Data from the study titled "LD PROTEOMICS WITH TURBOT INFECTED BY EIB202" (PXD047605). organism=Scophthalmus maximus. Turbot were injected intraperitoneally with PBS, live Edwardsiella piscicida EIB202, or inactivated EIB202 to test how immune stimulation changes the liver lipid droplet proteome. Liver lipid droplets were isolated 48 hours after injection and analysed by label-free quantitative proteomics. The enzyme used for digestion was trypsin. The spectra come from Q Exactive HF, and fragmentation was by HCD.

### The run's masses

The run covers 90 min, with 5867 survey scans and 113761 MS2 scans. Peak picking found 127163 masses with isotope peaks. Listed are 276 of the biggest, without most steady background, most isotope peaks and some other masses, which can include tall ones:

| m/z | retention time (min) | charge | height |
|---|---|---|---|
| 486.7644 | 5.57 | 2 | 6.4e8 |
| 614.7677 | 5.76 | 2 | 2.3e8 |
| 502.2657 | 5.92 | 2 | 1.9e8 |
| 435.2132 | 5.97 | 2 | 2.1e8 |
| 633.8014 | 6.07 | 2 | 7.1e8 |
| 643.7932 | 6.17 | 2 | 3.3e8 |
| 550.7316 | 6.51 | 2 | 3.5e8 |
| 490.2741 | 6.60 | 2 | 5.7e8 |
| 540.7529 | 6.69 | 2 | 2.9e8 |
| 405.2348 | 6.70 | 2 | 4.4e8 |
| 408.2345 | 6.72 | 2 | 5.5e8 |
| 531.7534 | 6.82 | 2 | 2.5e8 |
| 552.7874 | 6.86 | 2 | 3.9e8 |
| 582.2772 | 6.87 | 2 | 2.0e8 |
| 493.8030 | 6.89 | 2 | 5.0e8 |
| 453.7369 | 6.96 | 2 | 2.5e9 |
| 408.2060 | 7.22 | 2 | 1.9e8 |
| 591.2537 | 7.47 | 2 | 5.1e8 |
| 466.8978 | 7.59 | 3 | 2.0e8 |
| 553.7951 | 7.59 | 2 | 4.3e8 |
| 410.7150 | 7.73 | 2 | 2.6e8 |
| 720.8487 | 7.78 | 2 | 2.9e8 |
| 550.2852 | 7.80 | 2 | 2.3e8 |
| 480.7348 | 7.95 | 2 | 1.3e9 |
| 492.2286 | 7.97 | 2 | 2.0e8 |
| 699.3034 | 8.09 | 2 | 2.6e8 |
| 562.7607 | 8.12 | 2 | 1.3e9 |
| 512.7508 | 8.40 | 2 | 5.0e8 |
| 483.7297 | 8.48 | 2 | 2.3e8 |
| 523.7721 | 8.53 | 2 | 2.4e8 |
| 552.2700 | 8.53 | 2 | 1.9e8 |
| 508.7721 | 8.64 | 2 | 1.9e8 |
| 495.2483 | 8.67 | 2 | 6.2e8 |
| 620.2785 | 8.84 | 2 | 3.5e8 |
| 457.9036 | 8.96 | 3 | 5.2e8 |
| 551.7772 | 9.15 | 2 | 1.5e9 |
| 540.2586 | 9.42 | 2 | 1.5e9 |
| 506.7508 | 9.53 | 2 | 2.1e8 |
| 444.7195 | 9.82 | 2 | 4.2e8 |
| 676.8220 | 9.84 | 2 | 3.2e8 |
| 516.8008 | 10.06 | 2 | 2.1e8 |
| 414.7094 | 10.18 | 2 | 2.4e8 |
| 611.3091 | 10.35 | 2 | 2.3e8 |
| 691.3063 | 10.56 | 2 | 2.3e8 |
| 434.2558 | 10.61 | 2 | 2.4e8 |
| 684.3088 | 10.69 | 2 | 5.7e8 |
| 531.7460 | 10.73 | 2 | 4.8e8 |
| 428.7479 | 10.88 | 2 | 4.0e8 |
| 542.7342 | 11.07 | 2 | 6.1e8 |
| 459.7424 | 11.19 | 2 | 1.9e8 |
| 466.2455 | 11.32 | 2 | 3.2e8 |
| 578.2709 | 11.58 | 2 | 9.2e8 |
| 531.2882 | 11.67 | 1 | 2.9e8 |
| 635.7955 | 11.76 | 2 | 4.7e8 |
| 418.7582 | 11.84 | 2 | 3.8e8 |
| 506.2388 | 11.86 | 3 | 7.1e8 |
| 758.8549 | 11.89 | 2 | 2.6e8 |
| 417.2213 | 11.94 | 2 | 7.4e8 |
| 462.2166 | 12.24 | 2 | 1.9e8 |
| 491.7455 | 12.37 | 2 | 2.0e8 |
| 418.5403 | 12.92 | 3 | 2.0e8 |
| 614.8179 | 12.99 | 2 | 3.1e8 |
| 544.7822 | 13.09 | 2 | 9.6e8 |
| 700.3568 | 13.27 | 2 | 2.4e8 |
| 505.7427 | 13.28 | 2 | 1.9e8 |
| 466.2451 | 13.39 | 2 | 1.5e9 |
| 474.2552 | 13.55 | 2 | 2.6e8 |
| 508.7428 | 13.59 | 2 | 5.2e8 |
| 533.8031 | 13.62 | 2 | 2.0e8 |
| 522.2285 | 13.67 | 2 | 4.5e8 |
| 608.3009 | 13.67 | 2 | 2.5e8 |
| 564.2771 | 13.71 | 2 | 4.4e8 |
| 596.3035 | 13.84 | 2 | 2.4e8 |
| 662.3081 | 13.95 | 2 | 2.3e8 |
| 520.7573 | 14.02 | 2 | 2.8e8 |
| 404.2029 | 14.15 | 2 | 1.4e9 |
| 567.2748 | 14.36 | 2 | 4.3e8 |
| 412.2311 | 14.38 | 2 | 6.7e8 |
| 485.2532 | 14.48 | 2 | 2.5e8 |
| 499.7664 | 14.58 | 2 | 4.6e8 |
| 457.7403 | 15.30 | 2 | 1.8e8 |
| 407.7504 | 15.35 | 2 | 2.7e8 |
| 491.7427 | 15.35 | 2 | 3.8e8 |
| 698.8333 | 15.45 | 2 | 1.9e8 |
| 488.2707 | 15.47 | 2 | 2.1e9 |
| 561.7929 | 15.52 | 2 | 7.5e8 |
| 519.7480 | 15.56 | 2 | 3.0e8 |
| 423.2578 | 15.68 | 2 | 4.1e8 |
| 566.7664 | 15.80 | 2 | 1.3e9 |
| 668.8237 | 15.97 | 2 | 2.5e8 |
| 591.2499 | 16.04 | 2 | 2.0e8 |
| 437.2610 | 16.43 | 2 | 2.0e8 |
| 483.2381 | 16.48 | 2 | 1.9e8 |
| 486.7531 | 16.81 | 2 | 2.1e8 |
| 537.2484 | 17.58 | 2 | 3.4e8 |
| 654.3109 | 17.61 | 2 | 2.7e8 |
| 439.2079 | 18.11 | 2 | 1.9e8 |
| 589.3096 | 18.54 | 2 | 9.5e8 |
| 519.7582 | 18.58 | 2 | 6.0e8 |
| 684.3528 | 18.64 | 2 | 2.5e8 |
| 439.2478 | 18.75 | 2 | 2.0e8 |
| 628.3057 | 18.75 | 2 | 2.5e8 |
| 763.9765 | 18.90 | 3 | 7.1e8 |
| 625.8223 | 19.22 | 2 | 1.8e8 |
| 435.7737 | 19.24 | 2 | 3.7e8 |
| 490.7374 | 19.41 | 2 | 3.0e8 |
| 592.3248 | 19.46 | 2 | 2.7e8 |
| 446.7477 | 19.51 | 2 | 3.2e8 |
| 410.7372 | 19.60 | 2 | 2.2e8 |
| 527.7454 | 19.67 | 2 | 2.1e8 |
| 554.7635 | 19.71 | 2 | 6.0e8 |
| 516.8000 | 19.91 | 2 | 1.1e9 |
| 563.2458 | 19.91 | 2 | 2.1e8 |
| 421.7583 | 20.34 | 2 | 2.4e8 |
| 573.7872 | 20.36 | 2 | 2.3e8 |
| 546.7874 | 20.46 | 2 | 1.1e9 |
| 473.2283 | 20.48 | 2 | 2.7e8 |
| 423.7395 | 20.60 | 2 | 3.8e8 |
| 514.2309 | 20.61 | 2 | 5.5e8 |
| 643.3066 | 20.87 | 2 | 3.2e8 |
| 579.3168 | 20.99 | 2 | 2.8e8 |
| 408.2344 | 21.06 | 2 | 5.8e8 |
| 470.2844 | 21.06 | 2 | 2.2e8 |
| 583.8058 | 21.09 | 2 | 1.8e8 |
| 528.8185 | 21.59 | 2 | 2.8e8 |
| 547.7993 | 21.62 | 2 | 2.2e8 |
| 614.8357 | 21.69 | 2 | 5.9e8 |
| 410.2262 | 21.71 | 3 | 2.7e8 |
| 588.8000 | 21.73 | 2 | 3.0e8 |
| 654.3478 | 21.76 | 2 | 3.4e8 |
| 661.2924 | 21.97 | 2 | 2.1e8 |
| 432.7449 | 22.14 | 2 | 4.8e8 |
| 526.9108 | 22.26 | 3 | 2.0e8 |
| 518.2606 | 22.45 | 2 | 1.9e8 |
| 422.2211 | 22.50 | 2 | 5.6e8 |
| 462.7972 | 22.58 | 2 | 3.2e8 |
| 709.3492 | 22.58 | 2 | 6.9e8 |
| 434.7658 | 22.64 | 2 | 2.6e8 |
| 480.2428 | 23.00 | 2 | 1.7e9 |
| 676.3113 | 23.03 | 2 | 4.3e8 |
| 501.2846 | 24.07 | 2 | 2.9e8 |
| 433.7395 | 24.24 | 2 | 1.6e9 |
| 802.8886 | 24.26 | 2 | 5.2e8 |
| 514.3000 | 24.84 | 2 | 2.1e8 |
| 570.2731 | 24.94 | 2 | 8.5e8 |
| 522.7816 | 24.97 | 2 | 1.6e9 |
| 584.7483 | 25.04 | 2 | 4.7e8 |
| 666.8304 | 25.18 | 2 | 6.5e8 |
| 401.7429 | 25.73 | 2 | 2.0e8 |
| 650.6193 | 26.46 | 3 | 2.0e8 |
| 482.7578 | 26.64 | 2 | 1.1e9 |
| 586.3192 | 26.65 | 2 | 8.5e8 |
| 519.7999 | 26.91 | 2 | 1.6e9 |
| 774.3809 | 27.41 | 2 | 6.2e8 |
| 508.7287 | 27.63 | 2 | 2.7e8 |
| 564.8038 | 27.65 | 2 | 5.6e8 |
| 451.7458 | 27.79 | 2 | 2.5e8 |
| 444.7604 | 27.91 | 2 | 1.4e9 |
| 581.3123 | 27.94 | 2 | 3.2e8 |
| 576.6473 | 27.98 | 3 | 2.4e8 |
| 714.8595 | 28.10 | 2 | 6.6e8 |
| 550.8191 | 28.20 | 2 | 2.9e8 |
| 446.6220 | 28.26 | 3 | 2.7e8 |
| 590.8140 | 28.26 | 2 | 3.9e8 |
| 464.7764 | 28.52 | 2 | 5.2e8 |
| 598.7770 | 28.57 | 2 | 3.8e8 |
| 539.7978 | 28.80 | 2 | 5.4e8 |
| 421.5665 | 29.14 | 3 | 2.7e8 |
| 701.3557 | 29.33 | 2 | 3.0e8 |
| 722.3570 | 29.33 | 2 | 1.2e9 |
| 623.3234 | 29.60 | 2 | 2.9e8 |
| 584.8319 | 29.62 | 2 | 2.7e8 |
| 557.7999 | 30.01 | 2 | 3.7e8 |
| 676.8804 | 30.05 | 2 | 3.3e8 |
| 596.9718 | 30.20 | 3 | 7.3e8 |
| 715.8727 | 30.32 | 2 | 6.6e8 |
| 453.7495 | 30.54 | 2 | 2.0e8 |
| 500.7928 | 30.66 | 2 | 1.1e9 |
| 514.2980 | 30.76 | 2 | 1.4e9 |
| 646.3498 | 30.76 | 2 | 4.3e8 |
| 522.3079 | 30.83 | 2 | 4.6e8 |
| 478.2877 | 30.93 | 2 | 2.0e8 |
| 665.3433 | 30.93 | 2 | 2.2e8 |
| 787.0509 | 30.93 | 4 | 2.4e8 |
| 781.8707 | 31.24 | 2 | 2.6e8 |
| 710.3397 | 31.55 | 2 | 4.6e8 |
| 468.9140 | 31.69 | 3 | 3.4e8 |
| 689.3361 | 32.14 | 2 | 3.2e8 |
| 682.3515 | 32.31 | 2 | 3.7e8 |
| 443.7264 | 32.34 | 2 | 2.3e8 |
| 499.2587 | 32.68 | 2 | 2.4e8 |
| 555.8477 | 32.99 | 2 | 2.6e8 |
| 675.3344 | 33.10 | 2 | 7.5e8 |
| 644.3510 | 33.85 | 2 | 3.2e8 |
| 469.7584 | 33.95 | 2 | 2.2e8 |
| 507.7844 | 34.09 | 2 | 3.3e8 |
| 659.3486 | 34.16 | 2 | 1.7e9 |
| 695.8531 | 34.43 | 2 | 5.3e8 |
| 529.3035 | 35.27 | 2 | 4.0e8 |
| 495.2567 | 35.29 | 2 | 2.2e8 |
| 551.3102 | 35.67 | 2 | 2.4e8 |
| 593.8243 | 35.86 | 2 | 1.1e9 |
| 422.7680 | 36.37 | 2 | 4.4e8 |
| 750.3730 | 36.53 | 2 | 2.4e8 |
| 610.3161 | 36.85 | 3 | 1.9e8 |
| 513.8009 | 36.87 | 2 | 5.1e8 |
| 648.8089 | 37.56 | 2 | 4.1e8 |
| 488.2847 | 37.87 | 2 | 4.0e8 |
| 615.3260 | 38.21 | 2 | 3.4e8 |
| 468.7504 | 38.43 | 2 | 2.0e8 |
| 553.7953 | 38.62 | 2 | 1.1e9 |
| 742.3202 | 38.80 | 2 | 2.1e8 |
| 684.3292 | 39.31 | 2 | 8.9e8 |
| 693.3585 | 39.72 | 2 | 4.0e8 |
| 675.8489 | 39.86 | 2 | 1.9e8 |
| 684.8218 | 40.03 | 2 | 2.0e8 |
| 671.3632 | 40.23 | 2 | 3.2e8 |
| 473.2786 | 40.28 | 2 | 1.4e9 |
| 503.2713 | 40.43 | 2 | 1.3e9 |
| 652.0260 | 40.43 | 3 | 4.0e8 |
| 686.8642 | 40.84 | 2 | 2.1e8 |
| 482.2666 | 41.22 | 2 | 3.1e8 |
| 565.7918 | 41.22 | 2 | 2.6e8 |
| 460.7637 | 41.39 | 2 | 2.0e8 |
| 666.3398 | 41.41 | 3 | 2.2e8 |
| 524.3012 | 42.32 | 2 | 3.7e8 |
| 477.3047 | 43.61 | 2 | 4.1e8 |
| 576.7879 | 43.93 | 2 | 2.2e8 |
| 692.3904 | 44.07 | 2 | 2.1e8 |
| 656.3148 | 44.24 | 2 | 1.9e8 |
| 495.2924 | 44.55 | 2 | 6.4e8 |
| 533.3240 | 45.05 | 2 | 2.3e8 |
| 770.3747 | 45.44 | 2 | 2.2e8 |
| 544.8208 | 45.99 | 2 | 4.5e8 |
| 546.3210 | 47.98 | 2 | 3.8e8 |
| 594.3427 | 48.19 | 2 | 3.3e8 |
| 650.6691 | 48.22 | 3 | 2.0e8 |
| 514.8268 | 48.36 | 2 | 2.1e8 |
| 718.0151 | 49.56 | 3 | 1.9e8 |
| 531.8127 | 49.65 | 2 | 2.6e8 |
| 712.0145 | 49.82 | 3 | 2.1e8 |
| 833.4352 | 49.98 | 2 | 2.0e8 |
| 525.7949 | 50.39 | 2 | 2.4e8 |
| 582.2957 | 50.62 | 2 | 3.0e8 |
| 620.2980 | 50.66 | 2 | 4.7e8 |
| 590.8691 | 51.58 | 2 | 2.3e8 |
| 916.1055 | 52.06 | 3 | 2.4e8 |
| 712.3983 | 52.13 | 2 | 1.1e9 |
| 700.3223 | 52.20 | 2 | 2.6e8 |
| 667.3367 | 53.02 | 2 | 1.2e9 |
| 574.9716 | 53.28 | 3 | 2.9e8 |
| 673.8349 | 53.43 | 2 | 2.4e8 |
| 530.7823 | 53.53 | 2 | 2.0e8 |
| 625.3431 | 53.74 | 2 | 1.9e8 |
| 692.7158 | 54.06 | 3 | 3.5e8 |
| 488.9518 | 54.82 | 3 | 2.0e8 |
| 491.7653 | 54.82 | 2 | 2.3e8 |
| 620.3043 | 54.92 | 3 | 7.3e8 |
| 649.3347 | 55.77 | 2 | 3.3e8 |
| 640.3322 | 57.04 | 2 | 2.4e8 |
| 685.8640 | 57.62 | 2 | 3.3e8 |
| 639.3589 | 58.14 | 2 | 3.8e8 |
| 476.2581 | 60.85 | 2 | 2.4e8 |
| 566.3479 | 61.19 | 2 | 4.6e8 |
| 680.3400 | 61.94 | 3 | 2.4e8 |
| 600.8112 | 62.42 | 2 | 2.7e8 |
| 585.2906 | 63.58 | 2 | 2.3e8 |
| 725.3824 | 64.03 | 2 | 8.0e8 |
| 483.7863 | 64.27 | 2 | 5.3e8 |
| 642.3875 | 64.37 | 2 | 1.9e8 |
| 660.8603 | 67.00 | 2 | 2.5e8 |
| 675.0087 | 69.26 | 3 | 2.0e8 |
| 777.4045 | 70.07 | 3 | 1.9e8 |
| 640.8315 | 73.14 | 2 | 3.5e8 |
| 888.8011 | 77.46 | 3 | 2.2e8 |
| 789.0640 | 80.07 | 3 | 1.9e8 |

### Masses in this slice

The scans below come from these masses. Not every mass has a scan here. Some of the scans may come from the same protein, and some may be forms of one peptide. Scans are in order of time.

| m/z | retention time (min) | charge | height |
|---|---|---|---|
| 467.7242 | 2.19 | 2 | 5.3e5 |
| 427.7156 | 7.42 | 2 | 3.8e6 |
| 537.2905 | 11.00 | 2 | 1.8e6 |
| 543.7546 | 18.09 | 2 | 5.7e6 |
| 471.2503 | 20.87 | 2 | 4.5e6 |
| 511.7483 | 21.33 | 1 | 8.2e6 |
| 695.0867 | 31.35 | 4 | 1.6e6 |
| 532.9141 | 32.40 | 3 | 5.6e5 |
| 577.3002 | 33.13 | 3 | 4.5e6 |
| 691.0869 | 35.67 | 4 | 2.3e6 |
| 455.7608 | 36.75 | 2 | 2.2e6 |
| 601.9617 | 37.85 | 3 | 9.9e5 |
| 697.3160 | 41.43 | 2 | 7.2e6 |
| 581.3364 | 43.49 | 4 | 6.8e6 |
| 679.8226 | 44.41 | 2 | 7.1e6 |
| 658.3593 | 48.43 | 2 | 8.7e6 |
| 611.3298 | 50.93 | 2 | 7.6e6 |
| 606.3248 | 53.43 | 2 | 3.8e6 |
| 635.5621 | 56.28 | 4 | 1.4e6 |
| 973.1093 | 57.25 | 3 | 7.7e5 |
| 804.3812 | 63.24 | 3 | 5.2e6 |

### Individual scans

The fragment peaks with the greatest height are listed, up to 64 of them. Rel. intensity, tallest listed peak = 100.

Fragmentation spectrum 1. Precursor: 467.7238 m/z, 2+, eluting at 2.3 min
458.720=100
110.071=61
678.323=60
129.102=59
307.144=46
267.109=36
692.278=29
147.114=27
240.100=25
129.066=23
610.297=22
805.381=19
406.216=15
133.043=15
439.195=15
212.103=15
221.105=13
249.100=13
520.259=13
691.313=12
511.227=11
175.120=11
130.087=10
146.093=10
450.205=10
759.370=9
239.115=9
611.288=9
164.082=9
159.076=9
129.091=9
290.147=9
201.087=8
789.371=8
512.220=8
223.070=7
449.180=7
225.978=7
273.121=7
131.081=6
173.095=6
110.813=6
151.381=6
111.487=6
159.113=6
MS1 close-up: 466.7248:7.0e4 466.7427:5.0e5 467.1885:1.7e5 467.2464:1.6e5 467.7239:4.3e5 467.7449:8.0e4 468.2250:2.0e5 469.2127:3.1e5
Annotation: y1 +K 147.114; y2 +C[Carbamidomethyl] 307.144; y3 +V 406.216; y4 +N 520.259; y6 +GT 678.323; y1-H2O 129.102; y1-NH3 130.087; y7-NH3 789.371; b2-H2O 239.115; b2-NH3 240.100; b5-H2O 511.227; b5-NH3 512.220; b6-H2O 610.297; b6-NH3 611.288; prec-H2O++ 458.720; internal GT-CO 131.081; internal GT 159.076; internal GTN 273.121; imm C(cam) 133.043
Match: QQGTNVC[Carbamidomethyl]K - high, 99%
From: EGF-like domain-containing protein (SMAX5B_014046, A0A2U9BGW7)

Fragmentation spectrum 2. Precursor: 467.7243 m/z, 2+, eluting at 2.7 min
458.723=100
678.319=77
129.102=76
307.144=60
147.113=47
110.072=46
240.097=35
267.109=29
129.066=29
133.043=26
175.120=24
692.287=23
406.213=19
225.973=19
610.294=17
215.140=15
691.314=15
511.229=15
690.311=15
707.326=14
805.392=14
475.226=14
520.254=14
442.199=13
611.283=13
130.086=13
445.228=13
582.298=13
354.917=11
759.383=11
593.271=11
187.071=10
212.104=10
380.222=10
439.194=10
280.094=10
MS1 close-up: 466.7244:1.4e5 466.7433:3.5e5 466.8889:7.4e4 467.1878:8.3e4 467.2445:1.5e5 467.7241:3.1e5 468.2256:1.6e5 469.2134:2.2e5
Same precursor as scan 1 and at about the same time. The peaks in common include scan 1's y1, y2, y3, y4 and y6.
Annotation: y1 +K 147.113; y2 +C[Carbamidomethyl] 307.144; y3 +V 406.213; y4 +N 520.254; y6 +GT 678.319; y1-H2O 129.102; y1-NH3 130.086; b2-NH3 240.097; b5-H2O 511.229; b6-H2O 610.294; b6-NH3 611.283; prec-H2O++ 458.723; imm C(cam) 133.043
Match: QQGTNVC[Carbamidomethyl]K - high, 99%
From: EGF-like domain-containing protein (SMAX5B_014046, A0A2U9BGW7)

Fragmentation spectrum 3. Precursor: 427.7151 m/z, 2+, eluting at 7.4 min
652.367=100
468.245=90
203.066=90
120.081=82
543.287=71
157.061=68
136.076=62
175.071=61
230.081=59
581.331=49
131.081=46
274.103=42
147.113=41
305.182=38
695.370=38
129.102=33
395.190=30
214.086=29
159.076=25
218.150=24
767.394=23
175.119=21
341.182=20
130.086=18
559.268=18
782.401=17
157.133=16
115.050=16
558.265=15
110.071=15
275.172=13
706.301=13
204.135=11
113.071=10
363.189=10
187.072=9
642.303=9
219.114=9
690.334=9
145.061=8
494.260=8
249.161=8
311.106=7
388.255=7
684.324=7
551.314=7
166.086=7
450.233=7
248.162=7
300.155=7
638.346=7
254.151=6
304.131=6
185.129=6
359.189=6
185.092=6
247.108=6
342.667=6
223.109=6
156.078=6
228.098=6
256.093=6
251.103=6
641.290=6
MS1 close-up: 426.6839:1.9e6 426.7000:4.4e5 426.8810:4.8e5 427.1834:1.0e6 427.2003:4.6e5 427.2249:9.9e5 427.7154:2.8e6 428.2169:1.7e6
Annotation: y1 +K 147.113; y2 +A 218.150; y3 +S 305.182; y4 +Y 468.245; y5 +I 581.331; y6 +A 652.367; y7 +D 767.394; b2 +SD 203.066; b3 +A 274.103; y1-H2O 129.102; y1-NH3 130.086; y4-H2O 450.233; b3-H2O 256.093; a2 175.071; internal AI-CO 157.133; internal AI 185.129; internal DA 187.072; internal YS-CO 223.109; internal YS 251.103; internal DAI 300.155; imm Y 136.076
Match: SDAIYSAK - high, 99%
From: EGF-like domain-containing protein (SMAX5B_014046, A0A2U9BGW7)
Probable co-eluting peptide: ASGSYLAGK/2 at m/z 427.22, with b2 159.076; y2 204.135; y3 275.172; y4 388.255; y6 638.346; y7 695.370; y8 782.401

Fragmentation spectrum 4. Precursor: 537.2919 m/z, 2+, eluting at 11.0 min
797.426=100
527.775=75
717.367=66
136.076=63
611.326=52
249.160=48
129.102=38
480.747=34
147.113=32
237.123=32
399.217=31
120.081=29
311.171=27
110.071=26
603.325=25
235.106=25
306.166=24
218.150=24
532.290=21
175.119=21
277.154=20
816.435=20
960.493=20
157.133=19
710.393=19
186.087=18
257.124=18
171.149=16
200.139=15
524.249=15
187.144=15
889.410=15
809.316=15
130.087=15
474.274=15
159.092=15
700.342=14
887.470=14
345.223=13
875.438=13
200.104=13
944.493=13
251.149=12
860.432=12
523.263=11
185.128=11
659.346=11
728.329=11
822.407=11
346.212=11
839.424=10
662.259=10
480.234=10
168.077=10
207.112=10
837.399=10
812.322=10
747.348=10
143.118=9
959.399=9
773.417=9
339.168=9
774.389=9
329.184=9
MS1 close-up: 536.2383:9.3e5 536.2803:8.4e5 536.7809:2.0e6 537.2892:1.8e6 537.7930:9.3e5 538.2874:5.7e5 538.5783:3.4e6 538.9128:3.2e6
Annotation: y1 +R 175.119; y3 +GI 345.223; y5 +HE 611.326; y5++ 306.166; y6 +V 710.393; y7 +S 797.426; y7++ 399.217; y8 +Y 960.493; y8++ 480.747; b2 +LY 277.154; a2 249.160; imm H 110.071; imm Y 136.076
Match: LYSVHEGIR - high, 99%
From: EGF-like domain-containing protein (SMAX5B_014046, A0A2U9BGW7)

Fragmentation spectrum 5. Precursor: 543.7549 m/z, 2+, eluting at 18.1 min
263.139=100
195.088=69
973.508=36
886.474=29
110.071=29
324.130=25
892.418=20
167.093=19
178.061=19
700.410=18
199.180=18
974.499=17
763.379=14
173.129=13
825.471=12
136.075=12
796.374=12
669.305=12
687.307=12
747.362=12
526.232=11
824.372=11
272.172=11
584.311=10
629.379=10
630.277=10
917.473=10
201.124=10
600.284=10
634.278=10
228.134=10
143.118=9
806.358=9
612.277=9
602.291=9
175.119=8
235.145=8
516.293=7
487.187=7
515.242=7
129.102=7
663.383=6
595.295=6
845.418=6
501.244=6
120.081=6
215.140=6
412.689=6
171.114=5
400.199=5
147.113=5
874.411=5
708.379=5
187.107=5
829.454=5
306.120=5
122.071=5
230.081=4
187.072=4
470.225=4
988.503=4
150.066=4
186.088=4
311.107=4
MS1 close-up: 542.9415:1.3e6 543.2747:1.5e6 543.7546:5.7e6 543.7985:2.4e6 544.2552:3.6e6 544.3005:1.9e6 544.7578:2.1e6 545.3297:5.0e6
Annotation: y2 +PF 263.139; y3 +H 400.199; y6 +YLS 763.379; y7 +E 892.418; y8++ +H 515.242; b2 +GH 195.088; b3 +E 324.130; b4 +Y 487.187; b5 +L 600.284; b6 +S 687.307; b7 +H 824.372; b7++ 412.689; y7-H2O 874.411; b3-H2O 306.120; b6-H2O 669.305; b7-H2O 806.358; a2 167.093; a7 796.374; internal LS-CO 173.129; internal LS 201.124; internal YLSH 501.244; imm H 110.071; imm F 120.081; imm Y 136.075
Match: GHEYLSHPF - high, 99%
From: EGF-like domain-containing protein (SMAX5B_014046, A0A2U9BGW7)

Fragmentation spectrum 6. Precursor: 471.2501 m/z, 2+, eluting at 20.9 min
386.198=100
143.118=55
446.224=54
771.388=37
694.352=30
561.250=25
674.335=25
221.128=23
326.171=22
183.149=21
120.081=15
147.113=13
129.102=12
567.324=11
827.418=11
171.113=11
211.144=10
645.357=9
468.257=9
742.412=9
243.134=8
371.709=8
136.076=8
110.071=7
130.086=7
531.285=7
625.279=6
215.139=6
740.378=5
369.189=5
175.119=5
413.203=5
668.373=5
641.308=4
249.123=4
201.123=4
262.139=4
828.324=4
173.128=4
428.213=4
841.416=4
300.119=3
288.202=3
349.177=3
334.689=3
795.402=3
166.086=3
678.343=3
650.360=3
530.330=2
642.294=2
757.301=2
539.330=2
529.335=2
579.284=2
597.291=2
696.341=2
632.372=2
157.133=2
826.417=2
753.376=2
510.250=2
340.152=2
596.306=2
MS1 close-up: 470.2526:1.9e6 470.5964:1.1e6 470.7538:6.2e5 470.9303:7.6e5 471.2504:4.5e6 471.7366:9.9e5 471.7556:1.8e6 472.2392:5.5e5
Annotation: y1 +K 147.113; y2 +D 262.139; y4 +PS 446.224; y5 +D 561.250; y6 +L 674.335; y7 +P 771.388; y7++ 386.198; b2 +GI 171.113; y1-H2O 129.102; y1-NH3 130.086; y4-H2O 428.213; y7-H2O 753.376; a2 143.118; internal IP-CO 183.149; internal IP 211.144; internal DPS 300.119; internal PLD 326.171; internal LDPS 413.203; internal PLDPSD 625.279
Match: GIPLDPSDK - high, 99%
From: EGF-like domain-containing protein (SMAX5B_014046, A0A2U9BGW7)

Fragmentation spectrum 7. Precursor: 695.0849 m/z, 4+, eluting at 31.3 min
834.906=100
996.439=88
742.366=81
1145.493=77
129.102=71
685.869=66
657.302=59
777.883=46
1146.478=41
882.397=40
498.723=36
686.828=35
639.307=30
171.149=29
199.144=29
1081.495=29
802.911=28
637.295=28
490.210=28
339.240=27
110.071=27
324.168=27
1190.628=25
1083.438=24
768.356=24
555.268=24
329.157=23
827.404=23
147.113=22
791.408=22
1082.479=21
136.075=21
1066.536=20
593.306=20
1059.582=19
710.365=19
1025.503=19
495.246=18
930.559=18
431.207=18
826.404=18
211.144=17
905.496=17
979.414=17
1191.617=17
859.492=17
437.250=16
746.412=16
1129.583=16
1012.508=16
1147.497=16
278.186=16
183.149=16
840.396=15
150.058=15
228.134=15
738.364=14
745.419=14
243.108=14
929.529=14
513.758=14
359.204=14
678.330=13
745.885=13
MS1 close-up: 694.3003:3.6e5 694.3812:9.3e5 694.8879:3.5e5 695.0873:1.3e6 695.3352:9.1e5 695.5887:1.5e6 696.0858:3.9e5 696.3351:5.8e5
Annotation: y1 +K 147.113; y3 +HM[Oxidation] 431.207; y5 +PE 657.302; y5++ 329.157; y9 1145.493; y10++ +K 637.295; y12++ +PI 742.366; y12+++ 495.246; y13++ +A 777.883; y14++ +N 834.906; b3 +SVH 324.168; b4 +L 437.250; b6 +SD 639.307; b7 +E 768.356; b8 +N 882.397; b9 +N 996.439; b9++ 498.723; b10++ +L 555.268; y1-H2O 129.102; y5-CH4SO 593.306; y9-CH4SO 1081.495; y12-CH4SO++ 710.365; y13-CH4SO++ 745.885; y14-CH4SO++ 802.911; b9-NH3 979.414; b9-NH3++ 490.210; internal PI-CO 183.149; internal PI 211.144; internal NL 228.134; internal PIK 339.240; imm H 110.071
Match: SVHLSDENNLNAPIKPFEDPEHM[Oxidation]K - high, 99%
From: EGF-like domain-containing protein (SMAX5B_014046, A0A2U9BGW7)

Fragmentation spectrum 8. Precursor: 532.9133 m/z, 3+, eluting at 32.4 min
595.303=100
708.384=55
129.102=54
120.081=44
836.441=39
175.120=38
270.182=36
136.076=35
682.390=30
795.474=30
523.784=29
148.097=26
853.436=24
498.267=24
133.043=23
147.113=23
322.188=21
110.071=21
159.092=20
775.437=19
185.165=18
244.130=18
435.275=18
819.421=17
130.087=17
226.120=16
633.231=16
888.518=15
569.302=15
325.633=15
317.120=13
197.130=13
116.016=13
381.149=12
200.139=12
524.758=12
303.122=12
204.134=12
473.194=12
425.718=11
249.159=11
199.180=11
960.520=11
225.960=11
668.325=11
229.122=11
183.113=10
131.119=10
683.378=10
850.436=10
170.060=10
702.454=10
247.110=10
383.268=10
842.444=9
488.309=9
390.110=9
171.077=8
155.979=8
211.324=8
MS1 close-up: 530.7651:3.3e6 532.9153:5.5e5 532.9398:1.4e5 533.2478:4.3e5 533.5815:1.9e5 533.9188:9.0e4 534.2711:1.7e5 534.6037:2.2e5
Annotation: y1 +R 175.120; y2 +F 322.188; y3 +L 435.275; y4 +C[Carbamidomethyl] 595.303; y5 +L 708.384; y6 +Q 836.441; b2 +DK 244.130; b5 +N[Deamidated]GG 473.194; b6 +C[Carbamidomethyl] 633.231; b6++ 317.120; b7++ +Q 381.149; y6-NH3 819.421; b2-H2O 226.120; b3-H2O++ 171.077; internal N[Deamidated]GGC[Carbamidomethyl] 390.110; imm F 120.081; imm C(cam) 133.043
Match: DKN[Deamidated]GGC[Carbamidomethyl]QQLC[Carbamidomethyl]LFR - fairly high, 95%
From: EGF-like domain-containing protein (SMAX5B_014046, A0A2U9BGW7)

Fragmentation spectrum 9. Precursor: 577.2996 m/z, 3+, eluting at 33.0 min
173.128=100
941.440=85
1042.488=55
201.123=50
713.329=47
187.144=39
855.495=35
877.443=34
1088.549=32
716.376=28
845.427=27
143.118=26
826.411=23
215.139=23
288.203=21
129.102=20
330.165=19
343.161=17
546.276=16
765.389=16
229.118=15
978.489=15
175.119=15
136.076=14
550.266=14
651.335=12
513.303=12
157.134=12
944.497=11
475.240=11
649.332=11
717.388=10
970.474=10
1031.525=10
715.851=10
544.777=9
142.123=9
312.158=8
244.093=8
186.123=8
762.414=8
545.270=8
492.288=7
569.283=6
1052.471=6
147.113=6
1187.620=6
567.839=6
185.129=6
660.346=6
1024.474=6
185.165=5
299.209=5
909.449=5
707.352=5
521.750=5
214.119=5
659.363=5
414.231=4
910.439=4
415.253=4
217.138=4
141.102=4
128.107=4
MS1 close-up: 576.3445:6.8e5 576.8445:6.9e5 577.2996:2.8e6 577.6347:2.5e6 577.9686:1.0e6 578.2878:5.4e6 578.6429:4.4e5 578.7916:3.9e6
Annotation: y1 +R 175.119; y3 +YH 475.240; y4 +A 546.276; y5 +L 659.363; y6 +G 716.376; y7 +E 845.427; y8 +V 944.497; y9 +S 1031.525; y10 +G 1088.549; y10++ 544.777; y11 +V 1187.620; y12++ +N 651.335; y13++ +E 715.851; y14++ +V 765.389; b2 +TV 201.123; y13-NH3++ 707.352; a2 173.128; internal VEN 343.161; imm Y 136.076
Match: TVVENVGSVEGLAYHR - high, 99%
From: EGF-like domain-containing protein (SMAX5B_014046, A0A2U9BGW7)
Probable co-eluting peptide: ITDLYM[Oxidation]DLR/2 at m/z 578.29, with b2 215.139; y2 288.203; b3 330.165; y4 550.266; y5 713.329; y6 826.411; y7 941.440; y8 1042.488

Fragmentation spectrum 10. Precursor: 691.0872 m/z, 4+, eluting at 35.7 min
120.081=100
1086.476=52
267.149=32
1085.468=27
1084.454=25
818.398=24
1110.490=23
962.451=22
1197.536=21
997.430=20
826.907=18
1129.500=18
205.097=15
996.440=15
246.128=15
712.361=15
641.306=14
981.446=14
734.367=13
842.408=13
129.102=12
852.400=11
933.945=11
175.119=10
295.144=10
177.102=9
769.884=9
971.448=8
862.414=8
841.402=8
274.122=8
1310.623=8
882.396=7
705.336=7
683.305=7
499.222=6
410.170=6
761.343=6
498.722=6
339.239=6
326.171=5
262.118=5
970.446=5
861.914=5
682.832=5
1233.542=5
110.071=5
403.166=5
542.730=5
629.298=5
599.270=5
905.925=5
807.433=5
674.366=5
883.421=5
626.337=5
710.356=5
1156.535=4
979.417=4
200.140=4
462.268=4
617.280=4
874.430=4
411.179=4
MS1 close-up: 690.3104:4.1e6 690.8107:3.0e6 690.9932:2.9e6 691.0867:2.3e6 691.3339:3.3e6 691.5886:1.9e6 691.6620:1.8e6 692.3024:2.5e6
Relative to scan 7, the neutral mass is about 15.99 Da lighter. The peaks in common include that scan's b8, b9 and b9++. Moved by the same mass, divided by the ion's charge: that scan's y5 to 641.306, y9 to 1129.500, y10++ to 629.298, y12++ to 734.367, y13++ to 769.884.
Annotation: y5 641.306; y9 1129.500; y10++ +K 629.298; y12++ +PI 734.367; y13++ +A 769.884; y14++ +N 826.907; b8 882.396; b9 +N 996.440; b9++ 498.722; y1-H2O 129.102; y14-NH3++ 818.398; y15-H2O++ 874.430; b9-NH3 979.417; internal PIK 339.239; imm H 110.071; imm F 120.081; b9++ isotope 499.222
Match: SVHLSDENNLNAPIKPFEDPEHMK - fairly high, 90%
From: EGF-like domain-containing protein (SMAX5B_014046, A0A2U9BGW7)
Probable co-eluting peptide: FFDEESYSSLR/2 at m/z 690.31, with y1 175.119; b2 295.144; b3 410.170; y4 462.268; y6 712.361; y7 841.402; y8 970.446; y9 1085.468

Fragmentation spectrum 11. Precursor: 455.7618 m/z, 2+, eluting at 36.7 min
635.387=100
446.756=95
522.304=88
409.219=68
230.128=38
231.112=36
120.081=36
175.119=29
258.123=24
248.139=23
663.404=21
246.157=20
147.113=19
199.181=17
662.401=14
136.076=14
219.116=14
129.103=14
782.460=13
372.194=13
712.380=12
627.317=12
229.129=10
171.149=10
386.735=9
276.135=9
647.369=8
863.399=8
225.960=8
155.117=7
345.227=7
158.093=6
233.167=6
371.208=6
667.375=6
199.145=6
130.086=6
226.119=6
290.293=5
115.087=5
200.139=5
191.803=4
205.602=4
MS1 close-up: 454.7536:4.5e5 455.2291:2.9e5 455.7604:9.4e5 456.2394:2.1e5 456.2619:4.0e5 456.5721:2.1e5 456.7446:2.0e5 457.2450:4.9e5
Annotation: y1 +R 175.119; y2 +A 246.157; y3 +Y 409.219; y4 +L 522.304; y5 +L 635.387; y6 +F 782.460; b2 +QF 276.135; y1-NH3 158.093; y2-NH3 229.129; b2-H2O 258.123; b3-H2O 371.208; b3-NH3 372.194; a2 248.139; prec-H2O++ 446.756; imm F 120.081; imm Y 136.076
Match: QFLLYAR - high, 99%
From: EGF-like domain-containing protein (SMAX5B_014046, A0A2U9BGW7)

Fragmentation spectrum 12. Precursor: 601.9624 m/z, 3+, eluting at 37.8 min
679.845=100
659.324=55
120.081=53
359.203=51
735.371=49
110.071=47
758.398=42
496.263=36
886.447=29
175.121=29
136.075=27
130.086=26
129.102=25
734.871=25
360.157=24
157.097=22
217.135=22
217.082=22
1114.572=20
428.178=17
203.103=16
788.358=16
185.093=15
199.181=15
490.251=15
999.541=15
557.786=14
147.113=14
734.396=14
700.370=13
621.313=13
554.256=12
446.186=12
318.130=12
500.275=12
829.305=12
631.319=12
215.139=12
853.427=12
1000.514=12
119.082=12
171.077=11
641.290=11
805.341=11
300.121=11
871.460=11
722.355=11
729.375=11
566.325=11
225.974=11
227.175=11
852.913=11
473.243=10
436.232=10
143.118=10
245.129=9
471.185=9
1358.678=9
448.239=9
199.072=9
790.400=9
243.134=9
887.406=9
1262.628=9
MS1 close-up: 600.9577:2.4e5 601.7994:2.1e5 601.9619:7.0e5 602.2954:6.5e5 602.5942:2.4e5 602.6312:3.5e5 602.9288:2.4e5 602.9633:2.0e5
Annotation: y1 +R 175.121; y3 +PS 359.203; y4 +H 496.263; y5 +Y 659.324; y6 +V 758.398; y7 +Q 886.447; y8 +L 999.541; y8++ 500.275; y9 +D 1114.572; y9++ 557.786; y10++ +F 631.319; y11 +P 1358.678; y11++ 679.845; b2 +TN[Deamidated] 217.082; b3 +T 318.130; b4 +Q 446.186; b7 +PFD 805.341; y2-NH3 245.129; y12-H2O++ 734.871; y12-NH3++ 735.371; b2-H2O 199.072; b3-H2O 300.121; b4-H2O 428.178; internal PS-CO 157.097; internal PS 185.093; internal PFD 360.157; internal PFDL 473.243; internal PFDLQV 700.370; imm H 110.071; imm F 120.081; imm Y 136.075
Match: TN[Deamidated]TQPFDLQVYHPSR - high, 98%
From: EGF-like domain-containing protein (SMAX5B_014046, A0A2U9BGW7)

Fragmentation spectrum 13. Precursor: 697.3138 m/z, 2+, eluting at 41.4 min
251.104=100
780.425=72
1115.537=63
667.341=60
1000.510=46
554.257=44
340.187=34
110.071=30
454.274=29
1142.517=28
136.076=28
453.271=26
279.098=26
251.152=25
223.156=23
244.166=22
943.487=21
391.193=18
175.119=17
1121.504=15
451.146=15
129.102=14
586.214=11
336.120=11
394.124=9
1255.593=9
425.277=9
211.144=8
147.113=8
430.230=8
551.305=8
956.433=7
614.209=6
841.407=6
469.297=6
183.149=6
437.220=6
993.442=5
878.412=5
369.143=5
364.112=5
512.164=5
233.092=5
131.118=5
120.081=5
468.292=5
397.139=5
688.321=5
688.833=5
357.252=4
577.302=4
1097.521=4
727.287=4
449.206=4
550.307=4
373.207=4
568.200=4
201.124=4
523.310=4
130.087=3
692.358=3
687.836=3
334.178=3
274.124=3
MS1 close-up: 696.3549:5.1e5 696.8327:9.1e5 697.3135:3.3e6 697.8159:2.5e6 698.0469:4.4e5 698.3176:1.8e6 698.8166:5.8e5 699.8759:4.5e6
Annotation: y1 +R 175.119; y3 +SE 391.193; y4 +Y 554.257; y5 +L 667.341; y6 +L 780.425; y7 +Y 943.487; y8 +G 1000.510; y9 +D 1115.537; b2 +DY 279.098; b3 +D 394.124; b4 +G 451.146; b5 +Y 614.209; b6 +L 727.287; y9-H2O 1097.521; a2 251.104; a5 586.214; internal GYL 334.178; internal YDG 336.120; internal DGYL 449.206; imm Y 136.076
Match: DYDGYLLYSER - fairly high, 90%
From: EGF-like domain-containing protein (SMAX5B_014046, A0A2U9BGW7)
Probable co-eluting peptide: HLWDYTFGPEK/2 at m/z 696.83, with y1 147.113; b2 251.152; y3 373.207; y4 430.230; y5 577.302; y7 841.407; y8 956.433; y9 1142.517; y10 1255.593

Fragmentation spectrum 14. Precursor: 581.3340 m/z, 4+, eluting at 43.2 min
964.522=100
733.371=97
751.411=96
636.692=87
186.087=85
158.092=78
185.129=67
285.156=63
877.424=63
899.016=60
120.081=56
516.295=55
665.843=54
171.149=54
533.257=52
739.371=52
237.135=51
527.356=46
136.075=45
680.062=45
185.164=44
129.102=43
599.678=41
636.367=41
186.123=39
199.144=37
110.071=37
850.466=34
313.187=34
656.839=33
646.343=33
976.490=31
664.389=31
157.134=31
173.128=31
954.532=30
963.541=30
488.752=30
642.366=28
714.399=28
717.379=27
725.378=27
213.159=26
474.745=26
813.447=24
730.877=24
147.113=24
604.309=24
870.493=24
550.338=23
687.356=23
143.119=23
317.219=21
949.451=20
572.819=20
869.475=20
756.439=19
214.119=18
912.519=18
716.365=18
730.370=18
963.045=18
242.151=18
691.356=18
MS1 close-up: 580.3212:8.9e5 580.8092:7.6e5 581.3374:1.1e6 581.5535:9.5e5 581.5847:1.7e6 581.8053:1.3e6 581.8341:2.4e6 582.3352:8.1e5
Annotation: y1 +K 147.113; y3 +LG 317.219; y5 +PI 527.356; y16++ 899.016; y16+++ 599.678; y17++ +Q 963.045; y17+++ 642.366; y18+++ +I 680.062; b2 +NA 186.087; b3 +V 285.156; y1-H2O 129.102; y2-H2O 186.123; y17-NH3++ 954.532; a2 158.092; imm H 110.071; y17++ isotope 963.541
Match: NAVIQGLDKPHC[Carbamidomethyl]LVLHPILGK - fairly high, 90%
From: EGF-like domain-containing protein (SMAX5B_014046, A0A2U9BGW7)
Probable co-eluting peptide: VHTIVVSVQHDDFISLEEQK/4 at m/z 581.55, with b2 237.135; y4 533.257; b5 550.338; y5 646.343; y6 733.371

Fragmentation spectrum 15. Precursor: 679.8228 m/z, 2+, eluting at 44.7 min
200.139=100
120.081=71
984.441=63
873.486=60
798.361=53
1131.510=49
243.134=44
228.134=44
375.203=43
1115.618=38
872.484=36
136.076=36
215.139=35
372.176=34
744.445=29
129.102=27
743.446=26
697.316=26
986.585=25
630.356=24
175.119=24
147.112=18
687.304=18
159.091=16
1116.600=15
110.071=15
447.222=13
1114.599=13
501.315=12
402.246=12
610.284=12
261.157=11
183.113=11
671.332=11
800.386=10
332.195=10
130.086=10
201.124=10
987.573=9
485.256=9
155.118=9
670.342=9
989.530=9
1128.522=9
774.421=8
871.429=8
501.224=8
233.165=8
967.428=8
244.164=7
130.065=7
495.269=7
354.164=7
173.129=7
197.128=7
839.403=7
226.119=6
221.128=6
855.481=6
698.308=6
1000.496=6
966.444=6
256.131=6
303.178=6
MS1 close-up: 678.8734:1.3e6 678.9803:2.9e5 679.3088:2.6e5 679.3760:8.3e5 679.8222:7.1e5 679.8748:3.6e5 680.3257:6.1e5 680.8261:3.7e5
Annotation: y1 +K 147.112; y2 +N 261.157; y3 +A 332.195; y4 +D 447.222; y5 +Y 610.284; y6 +S 697.316; y7 +T 798.361; y8 +W 984.441; y9 +F 1131.510; b2 +NL 228.134; b3 +F 375.203; y1-H2O 129.102; y1-NH3 130.086; y8-H2O 966.444; y8-NH3 967.428; a2 200.139; imm F 120.081; imm Y 136.076; imm W 159.091
Match: NLFWTSYDANK - high, 99%
From: EGF-like domain-containing protein (SMAX5B_014046, A0A2U9BGW7)
Probable co-eluting peptide: LEEIEIEVVQR/2 at m/z 678.87, with y1 175.119; b2 243.134; y2 303.178; b3 372.176; y3 402.246; y4 501.315; y5 630.356; y6 743.446; y7 872.484

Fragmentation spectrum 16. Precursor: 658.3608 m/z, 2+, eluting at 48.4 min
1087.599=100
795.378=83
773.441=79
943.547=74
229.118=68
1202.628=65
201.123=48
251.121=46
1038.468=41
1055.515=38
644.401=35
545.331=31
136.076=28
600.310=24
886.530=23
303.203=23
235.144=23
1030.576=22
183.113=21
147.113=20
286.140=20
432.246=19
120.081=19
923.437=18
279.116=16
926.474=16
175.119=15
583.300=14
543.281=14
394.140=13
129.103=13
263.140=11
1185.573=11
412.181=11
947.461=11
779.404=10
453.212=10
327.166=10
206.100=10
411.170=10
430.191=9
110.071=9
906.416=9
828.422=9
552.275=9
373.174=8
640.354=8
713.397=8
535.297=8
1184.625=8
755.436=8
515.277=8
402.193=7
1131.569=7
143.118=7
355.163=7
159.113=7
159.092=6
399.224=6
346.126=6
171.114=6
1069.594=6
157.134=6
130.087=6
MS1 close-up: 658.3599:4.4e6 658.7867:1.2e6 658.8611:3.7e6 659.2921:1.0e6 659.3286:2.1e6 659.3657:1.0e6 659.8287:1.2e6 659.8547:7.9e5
Annotation: y1 +K 147.113; y3 +GV 303.203; y4 +E 432.246; y5 +L 545.331; y6 +V 644.401; y7 +E 773.441; y8 +L 886.530; y9 +G 943.547; y10 +S 1030.576; y11 +G 1087.599; y12 +D 1202.628; b2 +LD 229.118; b3 +G 286.140; b4 +S 373.174; b5 +G 430.191; b6 +L 543.281; y1-H2O 129.103; y1-NH3 130.087; y7-H2O 755.436; y11-H2O 1069.594; y11-H2O++ 535.297; y12-H2O 1184.625; b4-H2O 355.163; b5-H2O 412.181; a2 201.123; internal GL-CO 143.118; internal GL 171.114; internal GLEV 399.224
Match: LDGSGLEVLEGVK - high, 99%
From: EGF-like domain-containing protein (SMAX5B_014046, A0A2U9BGW7)
Probable co-eluting peptide: YVEFNLVYDR/2 at m/z 659.33, with y1 175.119; b2 263.140; y3 453.212; y4 552.275; y6 779.404; y7 926.474; y8 1055.515

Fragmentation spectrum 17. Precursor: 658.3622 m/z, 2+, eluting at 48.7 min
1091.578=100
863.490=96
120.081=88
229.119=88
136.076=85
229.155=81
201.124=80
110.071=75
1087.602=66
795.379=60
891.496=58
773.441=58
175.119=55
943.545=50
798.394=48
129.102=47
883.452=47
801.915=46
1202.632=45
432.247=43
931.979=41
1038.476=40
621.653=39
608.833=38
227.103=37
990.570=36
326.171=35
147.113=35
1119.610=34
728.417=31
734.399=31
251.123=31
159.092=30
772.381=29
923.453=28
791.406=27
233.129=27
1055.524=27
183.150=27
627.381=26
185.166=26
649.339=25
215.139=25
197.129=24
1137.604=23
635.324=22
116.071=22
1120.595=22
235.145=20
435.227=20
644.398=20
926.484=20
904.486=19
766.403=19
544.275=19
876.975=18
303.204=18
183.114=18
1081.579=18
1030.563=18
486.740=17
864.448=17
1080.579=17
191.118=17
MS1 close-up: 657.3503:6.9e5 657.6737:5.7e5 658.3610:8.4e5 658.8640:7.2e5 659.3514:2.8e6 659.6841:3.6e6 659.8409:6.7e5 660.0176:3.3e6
Same precursor as scan 16 and at about the same time. Recurring here: that scan's y1, y3, y4, y6, y7, y9, y11 and y12.
Annotation: y1 +K 147.113; y3 +GV 303.204; y4 +E 432.247; y6 +VL 644.398; y7 +E 773.441; y9 +GL 943.545; y11 +GS 1087.602; y12 +D 1202.632; b2 +LD 229.119; y1-H2O 129.102; y2-NH3 229.155; a2 201.124
Match: LDGSGLEVLEGVK - high, 99%
From: EGF-like domain-containing protein (SMAX5B_014046, A0A2U9BGW7)

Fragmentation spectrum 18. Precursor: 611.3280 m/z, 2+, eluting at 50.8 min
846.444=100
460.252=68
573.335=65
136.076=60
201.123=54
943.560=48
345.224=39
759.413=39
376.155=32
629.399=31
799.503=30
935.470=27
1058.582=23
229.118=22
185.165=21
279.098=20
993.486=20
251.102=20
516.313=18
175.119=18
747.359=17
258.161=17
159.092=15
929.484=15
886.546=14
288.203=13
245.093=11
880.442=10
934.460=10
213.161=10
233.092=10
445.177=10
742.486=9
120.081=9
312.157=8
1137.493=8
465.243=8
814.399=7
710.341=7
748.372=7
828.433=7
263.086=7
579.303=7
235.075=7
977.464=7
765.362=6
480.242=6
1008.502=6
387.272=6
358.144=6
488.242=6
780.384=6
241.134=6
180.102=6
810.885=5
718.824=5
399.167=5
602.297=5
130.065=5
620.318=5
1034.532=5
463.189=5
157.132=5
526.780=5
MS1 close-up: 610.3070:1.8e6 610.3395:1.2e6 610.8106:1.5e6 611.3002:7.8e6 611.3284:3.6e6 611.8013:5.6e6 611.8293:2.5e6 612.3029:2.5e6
Annotation: y1 +R 175.119; y2 +L 288.203; y3 +V 387.272; y4 +E 516.313; y5 +I 629.399; y6 +L 742.486; y7 +G 799.503; y8 +S 886.546; y9 +G 943.560; y10 +D 1058.582; b2 +YD 279.098; b9 934.460; a2 251.102; imm Y 136.076
Match: YDGSGLIEVLR - high, 99%
From: EGF-like domain-containing protein (SMAX5B_014046, A0A2U9BGW7)

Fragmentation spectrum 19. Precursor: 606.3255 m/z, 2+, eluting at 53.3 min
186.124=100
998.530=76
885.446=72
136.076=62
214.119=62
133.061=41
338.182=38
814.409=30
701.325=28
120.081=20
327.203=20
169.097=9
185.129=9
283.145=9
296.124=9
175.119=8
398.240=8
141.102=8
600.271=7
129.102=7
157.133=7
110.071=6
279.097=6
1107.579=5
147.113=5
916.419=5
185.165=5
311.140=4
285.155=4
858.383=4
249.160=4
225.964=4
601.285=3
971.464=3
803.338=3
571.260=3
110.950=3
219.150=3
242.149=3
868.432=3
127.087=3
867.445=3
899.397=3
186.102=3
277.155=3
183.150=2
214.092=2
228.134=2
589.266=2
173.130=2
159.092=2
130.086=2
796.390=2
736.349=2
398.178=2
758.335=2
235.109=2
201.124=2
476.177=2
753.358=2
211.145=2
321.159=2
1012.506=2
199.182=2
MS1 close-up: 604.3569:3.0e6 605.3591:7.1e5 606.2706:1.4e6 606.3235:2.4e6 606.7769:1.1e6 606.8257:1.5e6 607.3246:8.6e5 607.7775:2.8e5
Annotation: y1 +R 175.119; y2 +Y 338.182; y5 +TFD 701.325; y6 +L 814.409; y7 +A 885.446; y8 +I 998.530; b2 +NV 214.119; b3 +I 327.203; b4 +A 398.240; y2-NH3 321.159; a2 186.124; internal IA-CO 157.133; internal IA 185.129; internal DY 279.097; imm F 120.081; imm Y 136.076
Match: NVIALTFDYR - high, 99%
From: EGF-like domain-containing protein (SMAX5B_014046, A0A2U9BGW7)

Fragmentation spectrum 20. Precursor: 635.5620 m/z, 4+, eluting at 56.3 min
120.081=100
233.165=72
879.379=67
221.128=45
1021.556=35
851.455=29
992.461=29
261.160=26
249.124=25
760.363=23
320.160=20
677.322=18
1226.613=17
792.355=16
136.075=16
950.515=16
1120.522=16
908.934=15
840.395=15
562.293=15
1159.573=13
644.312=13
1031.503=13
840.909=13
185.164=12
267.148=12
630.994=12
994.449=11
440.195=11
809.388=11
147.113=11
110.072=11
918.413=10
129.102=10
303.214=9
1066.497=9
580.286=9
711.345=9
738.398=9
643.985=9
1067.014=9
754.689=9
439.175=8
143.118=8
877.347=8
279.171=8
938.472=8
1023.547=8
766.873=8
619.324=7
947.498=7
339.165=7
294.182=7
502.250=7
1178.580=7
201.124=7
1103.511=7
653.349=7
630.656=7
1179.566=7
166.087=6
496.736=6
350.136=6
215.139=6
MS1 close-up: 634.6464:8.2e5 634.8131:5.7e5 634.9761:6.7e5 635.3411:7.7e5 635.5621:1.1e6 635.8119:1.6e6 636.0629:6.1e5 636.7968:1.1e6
Annotation: y1 +K 147.113; y2 +R 303.214; y5 +GSD 562.293; y6 +D 677.322; y6++ 339.165; y7 +D 792.355; y8 +S 879.379; y8++ 440.195; y9 +I 992.461; y9++ 496.736; y10 +Q 1120.522; y14++ 766.873; y15++ +F 840.395; y16++ +H 908.934; y17+++ +I 643.985; y19++ +SD 1066.497; y19+++ 711.345; y20+++ +F 760.363; y21+++ +F 809.388; b2 +IF 261.160; b10 1178.580; y1-H2O 129.102; y10-NH3 1103.511; a2 233.165; internal IS 201.124; internal FSD 350.136; imm H 110.072; imm F 120.081
Match: IFFSDIHFGNIQQISDDGSDRK - high, 99%
From: EGF-like domain-containing protein (SMAX5B_014046, A0A2U9BGW7)

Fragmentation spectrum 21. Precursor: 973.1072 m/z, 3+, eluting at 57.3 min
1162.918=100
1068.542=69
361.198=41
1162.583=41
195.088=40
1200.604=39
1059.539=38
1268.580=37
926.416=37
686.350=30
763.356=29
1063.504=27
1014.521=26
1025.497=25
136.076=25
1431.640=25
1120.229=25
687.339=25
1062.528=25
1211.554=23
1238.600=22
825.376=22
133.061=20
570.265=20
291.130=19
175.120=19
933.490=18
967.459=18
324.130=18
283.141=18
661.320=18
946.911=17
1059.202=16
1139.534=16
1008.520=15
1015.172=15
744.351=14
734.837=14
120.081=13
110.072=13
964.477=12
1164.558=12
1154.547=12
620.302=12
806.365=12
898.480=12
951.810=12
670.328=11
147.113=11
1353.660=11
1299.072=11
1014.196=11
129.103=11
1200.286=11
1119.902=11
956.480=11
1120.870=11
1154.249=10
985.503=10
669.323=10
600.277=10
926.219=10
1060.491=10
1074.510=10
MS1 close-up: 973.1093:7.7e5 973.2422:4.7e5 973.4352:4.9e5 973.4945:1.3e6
Against scan 5, the neutral mass is about 1830.80 Da heavier. The peaks in common include scan 5's b2, b3 and b5.
Annotation: y1 +R 175.120; y2 +W 361.198; y5 +WTD 763.356; y6 +Y 926.416; y7 +V 1025.497; y8 +E 1154.547; y9 +G 1211.554; y10 +G 1268.580; y11 +Y 1431.640; b2 +GH 195.088; b3 +E 324.130; b5 +YL 600.277; b10 1139.534; b10++ 570.265; b11 +V 1238.600; b12++ +T 670.328; b14++ +M[Oxidation]Y 825.376; b17++ +GGE 946.911; b7-H2O 806.365; b12-H2O++ 661.320; b13-H2O++ 734.837; imm H 110.072; imm F 120.081; imm Y 136.076
Match: GHEYLSHPFAVTM[Oxidation]YGGEVYWTDWR - high, 99%
From: EGF-like domain-containing protein (SMAX5B_014046, A0A2U9BGW7)

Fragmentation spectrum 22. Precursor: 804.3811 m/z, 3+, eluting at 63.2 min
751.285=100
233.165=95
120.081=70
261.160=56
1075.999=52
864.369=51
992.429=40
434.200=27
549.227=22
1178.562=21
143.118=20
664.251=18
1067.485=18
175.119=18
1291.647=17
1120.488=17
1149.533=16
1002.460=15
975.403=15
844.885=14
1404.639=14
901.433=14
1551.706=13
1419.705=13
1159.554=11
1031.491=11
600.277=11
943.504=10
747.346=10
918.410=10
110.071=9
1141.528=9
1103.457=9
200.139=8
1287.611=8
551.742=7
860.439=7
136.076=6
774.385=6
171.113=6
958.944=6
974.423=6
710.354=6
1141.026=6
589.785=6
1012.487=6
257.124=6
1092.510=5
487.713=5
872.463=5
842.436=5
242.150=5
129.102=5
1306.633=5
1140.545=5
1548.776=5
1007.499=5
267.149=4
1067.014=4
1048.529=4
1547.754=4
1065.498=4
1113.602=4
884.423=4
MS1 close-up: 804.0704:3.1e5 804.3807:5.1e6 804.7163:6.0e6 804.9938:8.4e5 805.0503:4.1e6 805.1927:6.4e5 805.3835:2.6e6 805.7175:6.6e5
Against scan 20, the neutral mass is about 128.10 Da lighter. The peaks in common include that scan's b2 and b10. Moved by the same mass: scan 20's y2 to 175.119 (y1 here), y5 to 434.200 (y4 here), y6 to 549.227 (y5 here), y7 to 664.251 (y6 here), y8 to 751.285 (y7 here).
Annotation: y1 +R 175.119; y4 +GSD 434.200; y5 +D 549.227; y6 +D 664.251; y7 +S 751.285; y8 +I 864.369; y9 +Q 992.429; y10 +Q 1120.488; y13 +GNI 1404.639; y14 +F 1551.706; y15++ +H 844.885; y16++ +I 901.433; y17++ +D 958.944; y18++ +S 1002.460; y19++ +F 1075.999; y20++ +F 1149.533; b2 +IF 261.160; b8 1007.499; b10 +GN 1178.562; b10++ 589.785; b11 +I 1291.647; b12 +Q 1419.705; b12++ 710.354; b13 +Q 1547.754; b13++ 774.385; y9-H2O 974.423; y9-NH3 975.403; y9-H2O++ 487.713; y10-NH3 1103.457; y10-H2O++ 551.742; y19-NH3++ 1067.485; a2 233.165; internal IQ 242.150; internal QQ 257.124; imm H 110.071; imm F 120.081
Match: IFFSDIHFGNIQQISDDGSDR - high, 99%
From: EGF-like domain-containing protein (SMAX5B_014046, A0A2U9BGW7)

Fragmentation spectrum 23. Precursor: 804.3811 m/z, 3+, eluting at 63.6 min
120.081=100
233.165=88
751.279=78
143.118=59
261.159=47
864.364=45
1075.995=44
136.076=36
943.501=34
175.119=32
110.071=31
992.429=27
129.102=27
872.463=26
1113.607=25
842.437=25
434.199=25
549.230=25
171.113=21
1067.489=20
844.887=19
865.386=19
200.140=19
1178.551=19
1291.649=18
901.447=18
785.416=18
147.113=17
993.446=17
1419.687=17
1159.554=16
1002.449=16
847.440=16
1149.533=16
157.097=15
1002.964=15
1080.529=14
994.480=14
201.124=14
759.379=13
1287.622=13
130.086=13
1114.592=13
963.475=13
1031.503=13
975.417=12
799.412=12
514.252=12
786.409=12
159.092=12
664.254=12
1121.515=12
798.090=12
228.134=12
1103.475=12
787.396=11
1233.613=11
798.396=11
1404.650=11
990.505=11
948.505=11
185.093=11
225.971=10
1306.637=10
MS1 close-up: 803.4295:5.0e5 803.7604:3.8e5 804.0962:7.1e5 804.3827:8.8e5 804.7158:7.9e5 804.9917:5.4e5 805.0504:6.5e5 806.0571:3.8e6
Same precursor as scan 22 and at about the same time. Recurring here: scan 22's y7, y8, y9, y13, y15++, y18++, y19++ and y20++.
Annotation: y1 +R 175.119; y4 +GSD 434.199; y5 +D 549.230; y6 +D 664.254; y7 +S 751.279; y8 +I 864.364; y9 +Q 992.429; y13 1404.650; y15++ +HF 844.887; y18++ +SDI 1002.449; y19++ +F 1075.995; y20++ +F 1149.533; b2 +IF 261.159; b10 1178.551; b11 +I 1291.649; b12 +Q 1419.687; y9-NH3 975.417; y10-NH3 1103.475; y18-H2O++ 993.446; y19-NH3++ 1067.489; a2 233.165; internal NI-CO 200.140; internal IS 201.124; internal NI 228.134; imm H 110.071; imm F 120.081
Match: IFFSDIHFGNIQQISDDGSDR - high, 99%
From: EGF-like domain-containing protein (SMAX5B_014046, A0A2U9BGW7)

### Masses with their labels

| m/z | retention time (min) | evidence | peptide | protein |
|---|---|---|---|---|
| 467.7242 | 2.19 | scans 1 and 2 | QQGTNVC[Carbamidomethyl]K | EGF-like domain-containing protein (A0A2U9BGW7) |
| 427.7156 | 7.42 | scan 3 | SDAIYSAK | EGF-like domain-containing protein (A0A2U9BGW7) |
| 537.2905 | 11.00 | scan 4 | LYSVHEGIR | EGF-like domain-containing protein (A0A2U9BGW7) |
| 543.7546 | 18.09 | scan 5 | GHEYLSHPF | EGF-like domain-containing protein (A0A2U9BGW7) |
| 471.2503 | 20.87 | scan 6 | GIPLDPSDK | EGF-like domain-containing protein (A0A2U9BGW7) |
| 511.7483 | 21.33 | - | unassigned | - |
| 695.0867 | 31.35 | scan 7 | SVHLSDENNLNAPIKPFEDPEHM[Oxidation]K | EGF-like domain-containing protein (A0A2U9BGW7) |
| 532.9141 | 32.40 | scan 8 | DKN[Deamidated]GGC[Carbamidomethyl]QQLC[Carbamidomethyl]LFR | EGF-like domain-containing protein (A0A2U9BGW7) |
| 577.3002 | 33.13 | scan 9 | TVVENVGSVEGLAYHR | EGF-like domain-containing protein (A0A2U9BGW7) |
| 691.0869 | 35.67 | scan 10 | SVHLSDENNLNAPIKPFEDPEHMK | EGF-like domain-containing protein (A0A2U9BGW7) |
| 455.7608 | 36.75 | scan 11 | QFLLYAR | EGF-like domain-containing protein (A0A2U9BGW7) |
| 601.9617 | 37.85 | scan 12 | TN[Deamidated]TQPFDLQVYHPSR | EGF-like domain-containing protein (A0A2U9BGW7) |
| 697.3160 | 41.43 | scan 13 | DYDGYLLYSER | EGF-like domain-containing protein (A0A2U9BGW7) |
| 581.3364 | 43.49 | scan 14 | NAVIQGLDKPHC[Carbamidomethyl]LVLHPILGK | EGF-like domain-containing protein (A0A2U9BGW7) |
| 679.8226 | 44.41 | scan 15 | NLFWTSYDANK | EGF-like domain-containing protein (A0A2U9BGW7) |
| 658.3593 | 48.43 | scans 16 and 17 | LDGSGLEVLEGVK | EGF-like domain-containing protein (A0A2U9BGW7) |
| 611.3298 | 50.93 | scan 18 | YDGSGLIEVLR | EGF-like domain-containing protein (A0A2U9BGW7) |
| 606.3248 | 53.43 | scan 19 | NVIALTFDYR | EGF-like domain-containing protein (A0A2U9BGW7) |
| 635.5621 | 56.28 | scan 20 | IFFSDIHFGNIQQISDDGSDRK | EGF-like domain-containing protein (A0A2U9BGW7) |
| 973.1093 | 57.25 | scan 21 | GHEYLSHPFAVTM[Oxidation]YGGEVYWTDWR | EGF-like domain-containing protein (A0A2U9BGW7) |
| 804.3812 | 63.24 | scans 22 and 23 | IFFSDIHFGNIQQISDDGSDR | EGF-like domain-containing protein (A0A2U9BGW7) |

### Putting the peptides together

- Scans 1, 2, 3, 4, 5, 6, 7, 8, 9, 10, 11, 12, 13, 14, 15, 16, 17, 18, 19, 20, 21, 22 and 23: 19 peptides of EGF-like domain-containing protein (SMAX5B_014046, A0A2U9BGW7). These scans cover residues 1469-1511, 1532-1546, 1597-1603, 1685-1695, 1709-1729, 1785-1797, 1905-1922, 2164-2184, 2207-2217, 2222-2255 and 2265-2302 of its 4417 residues.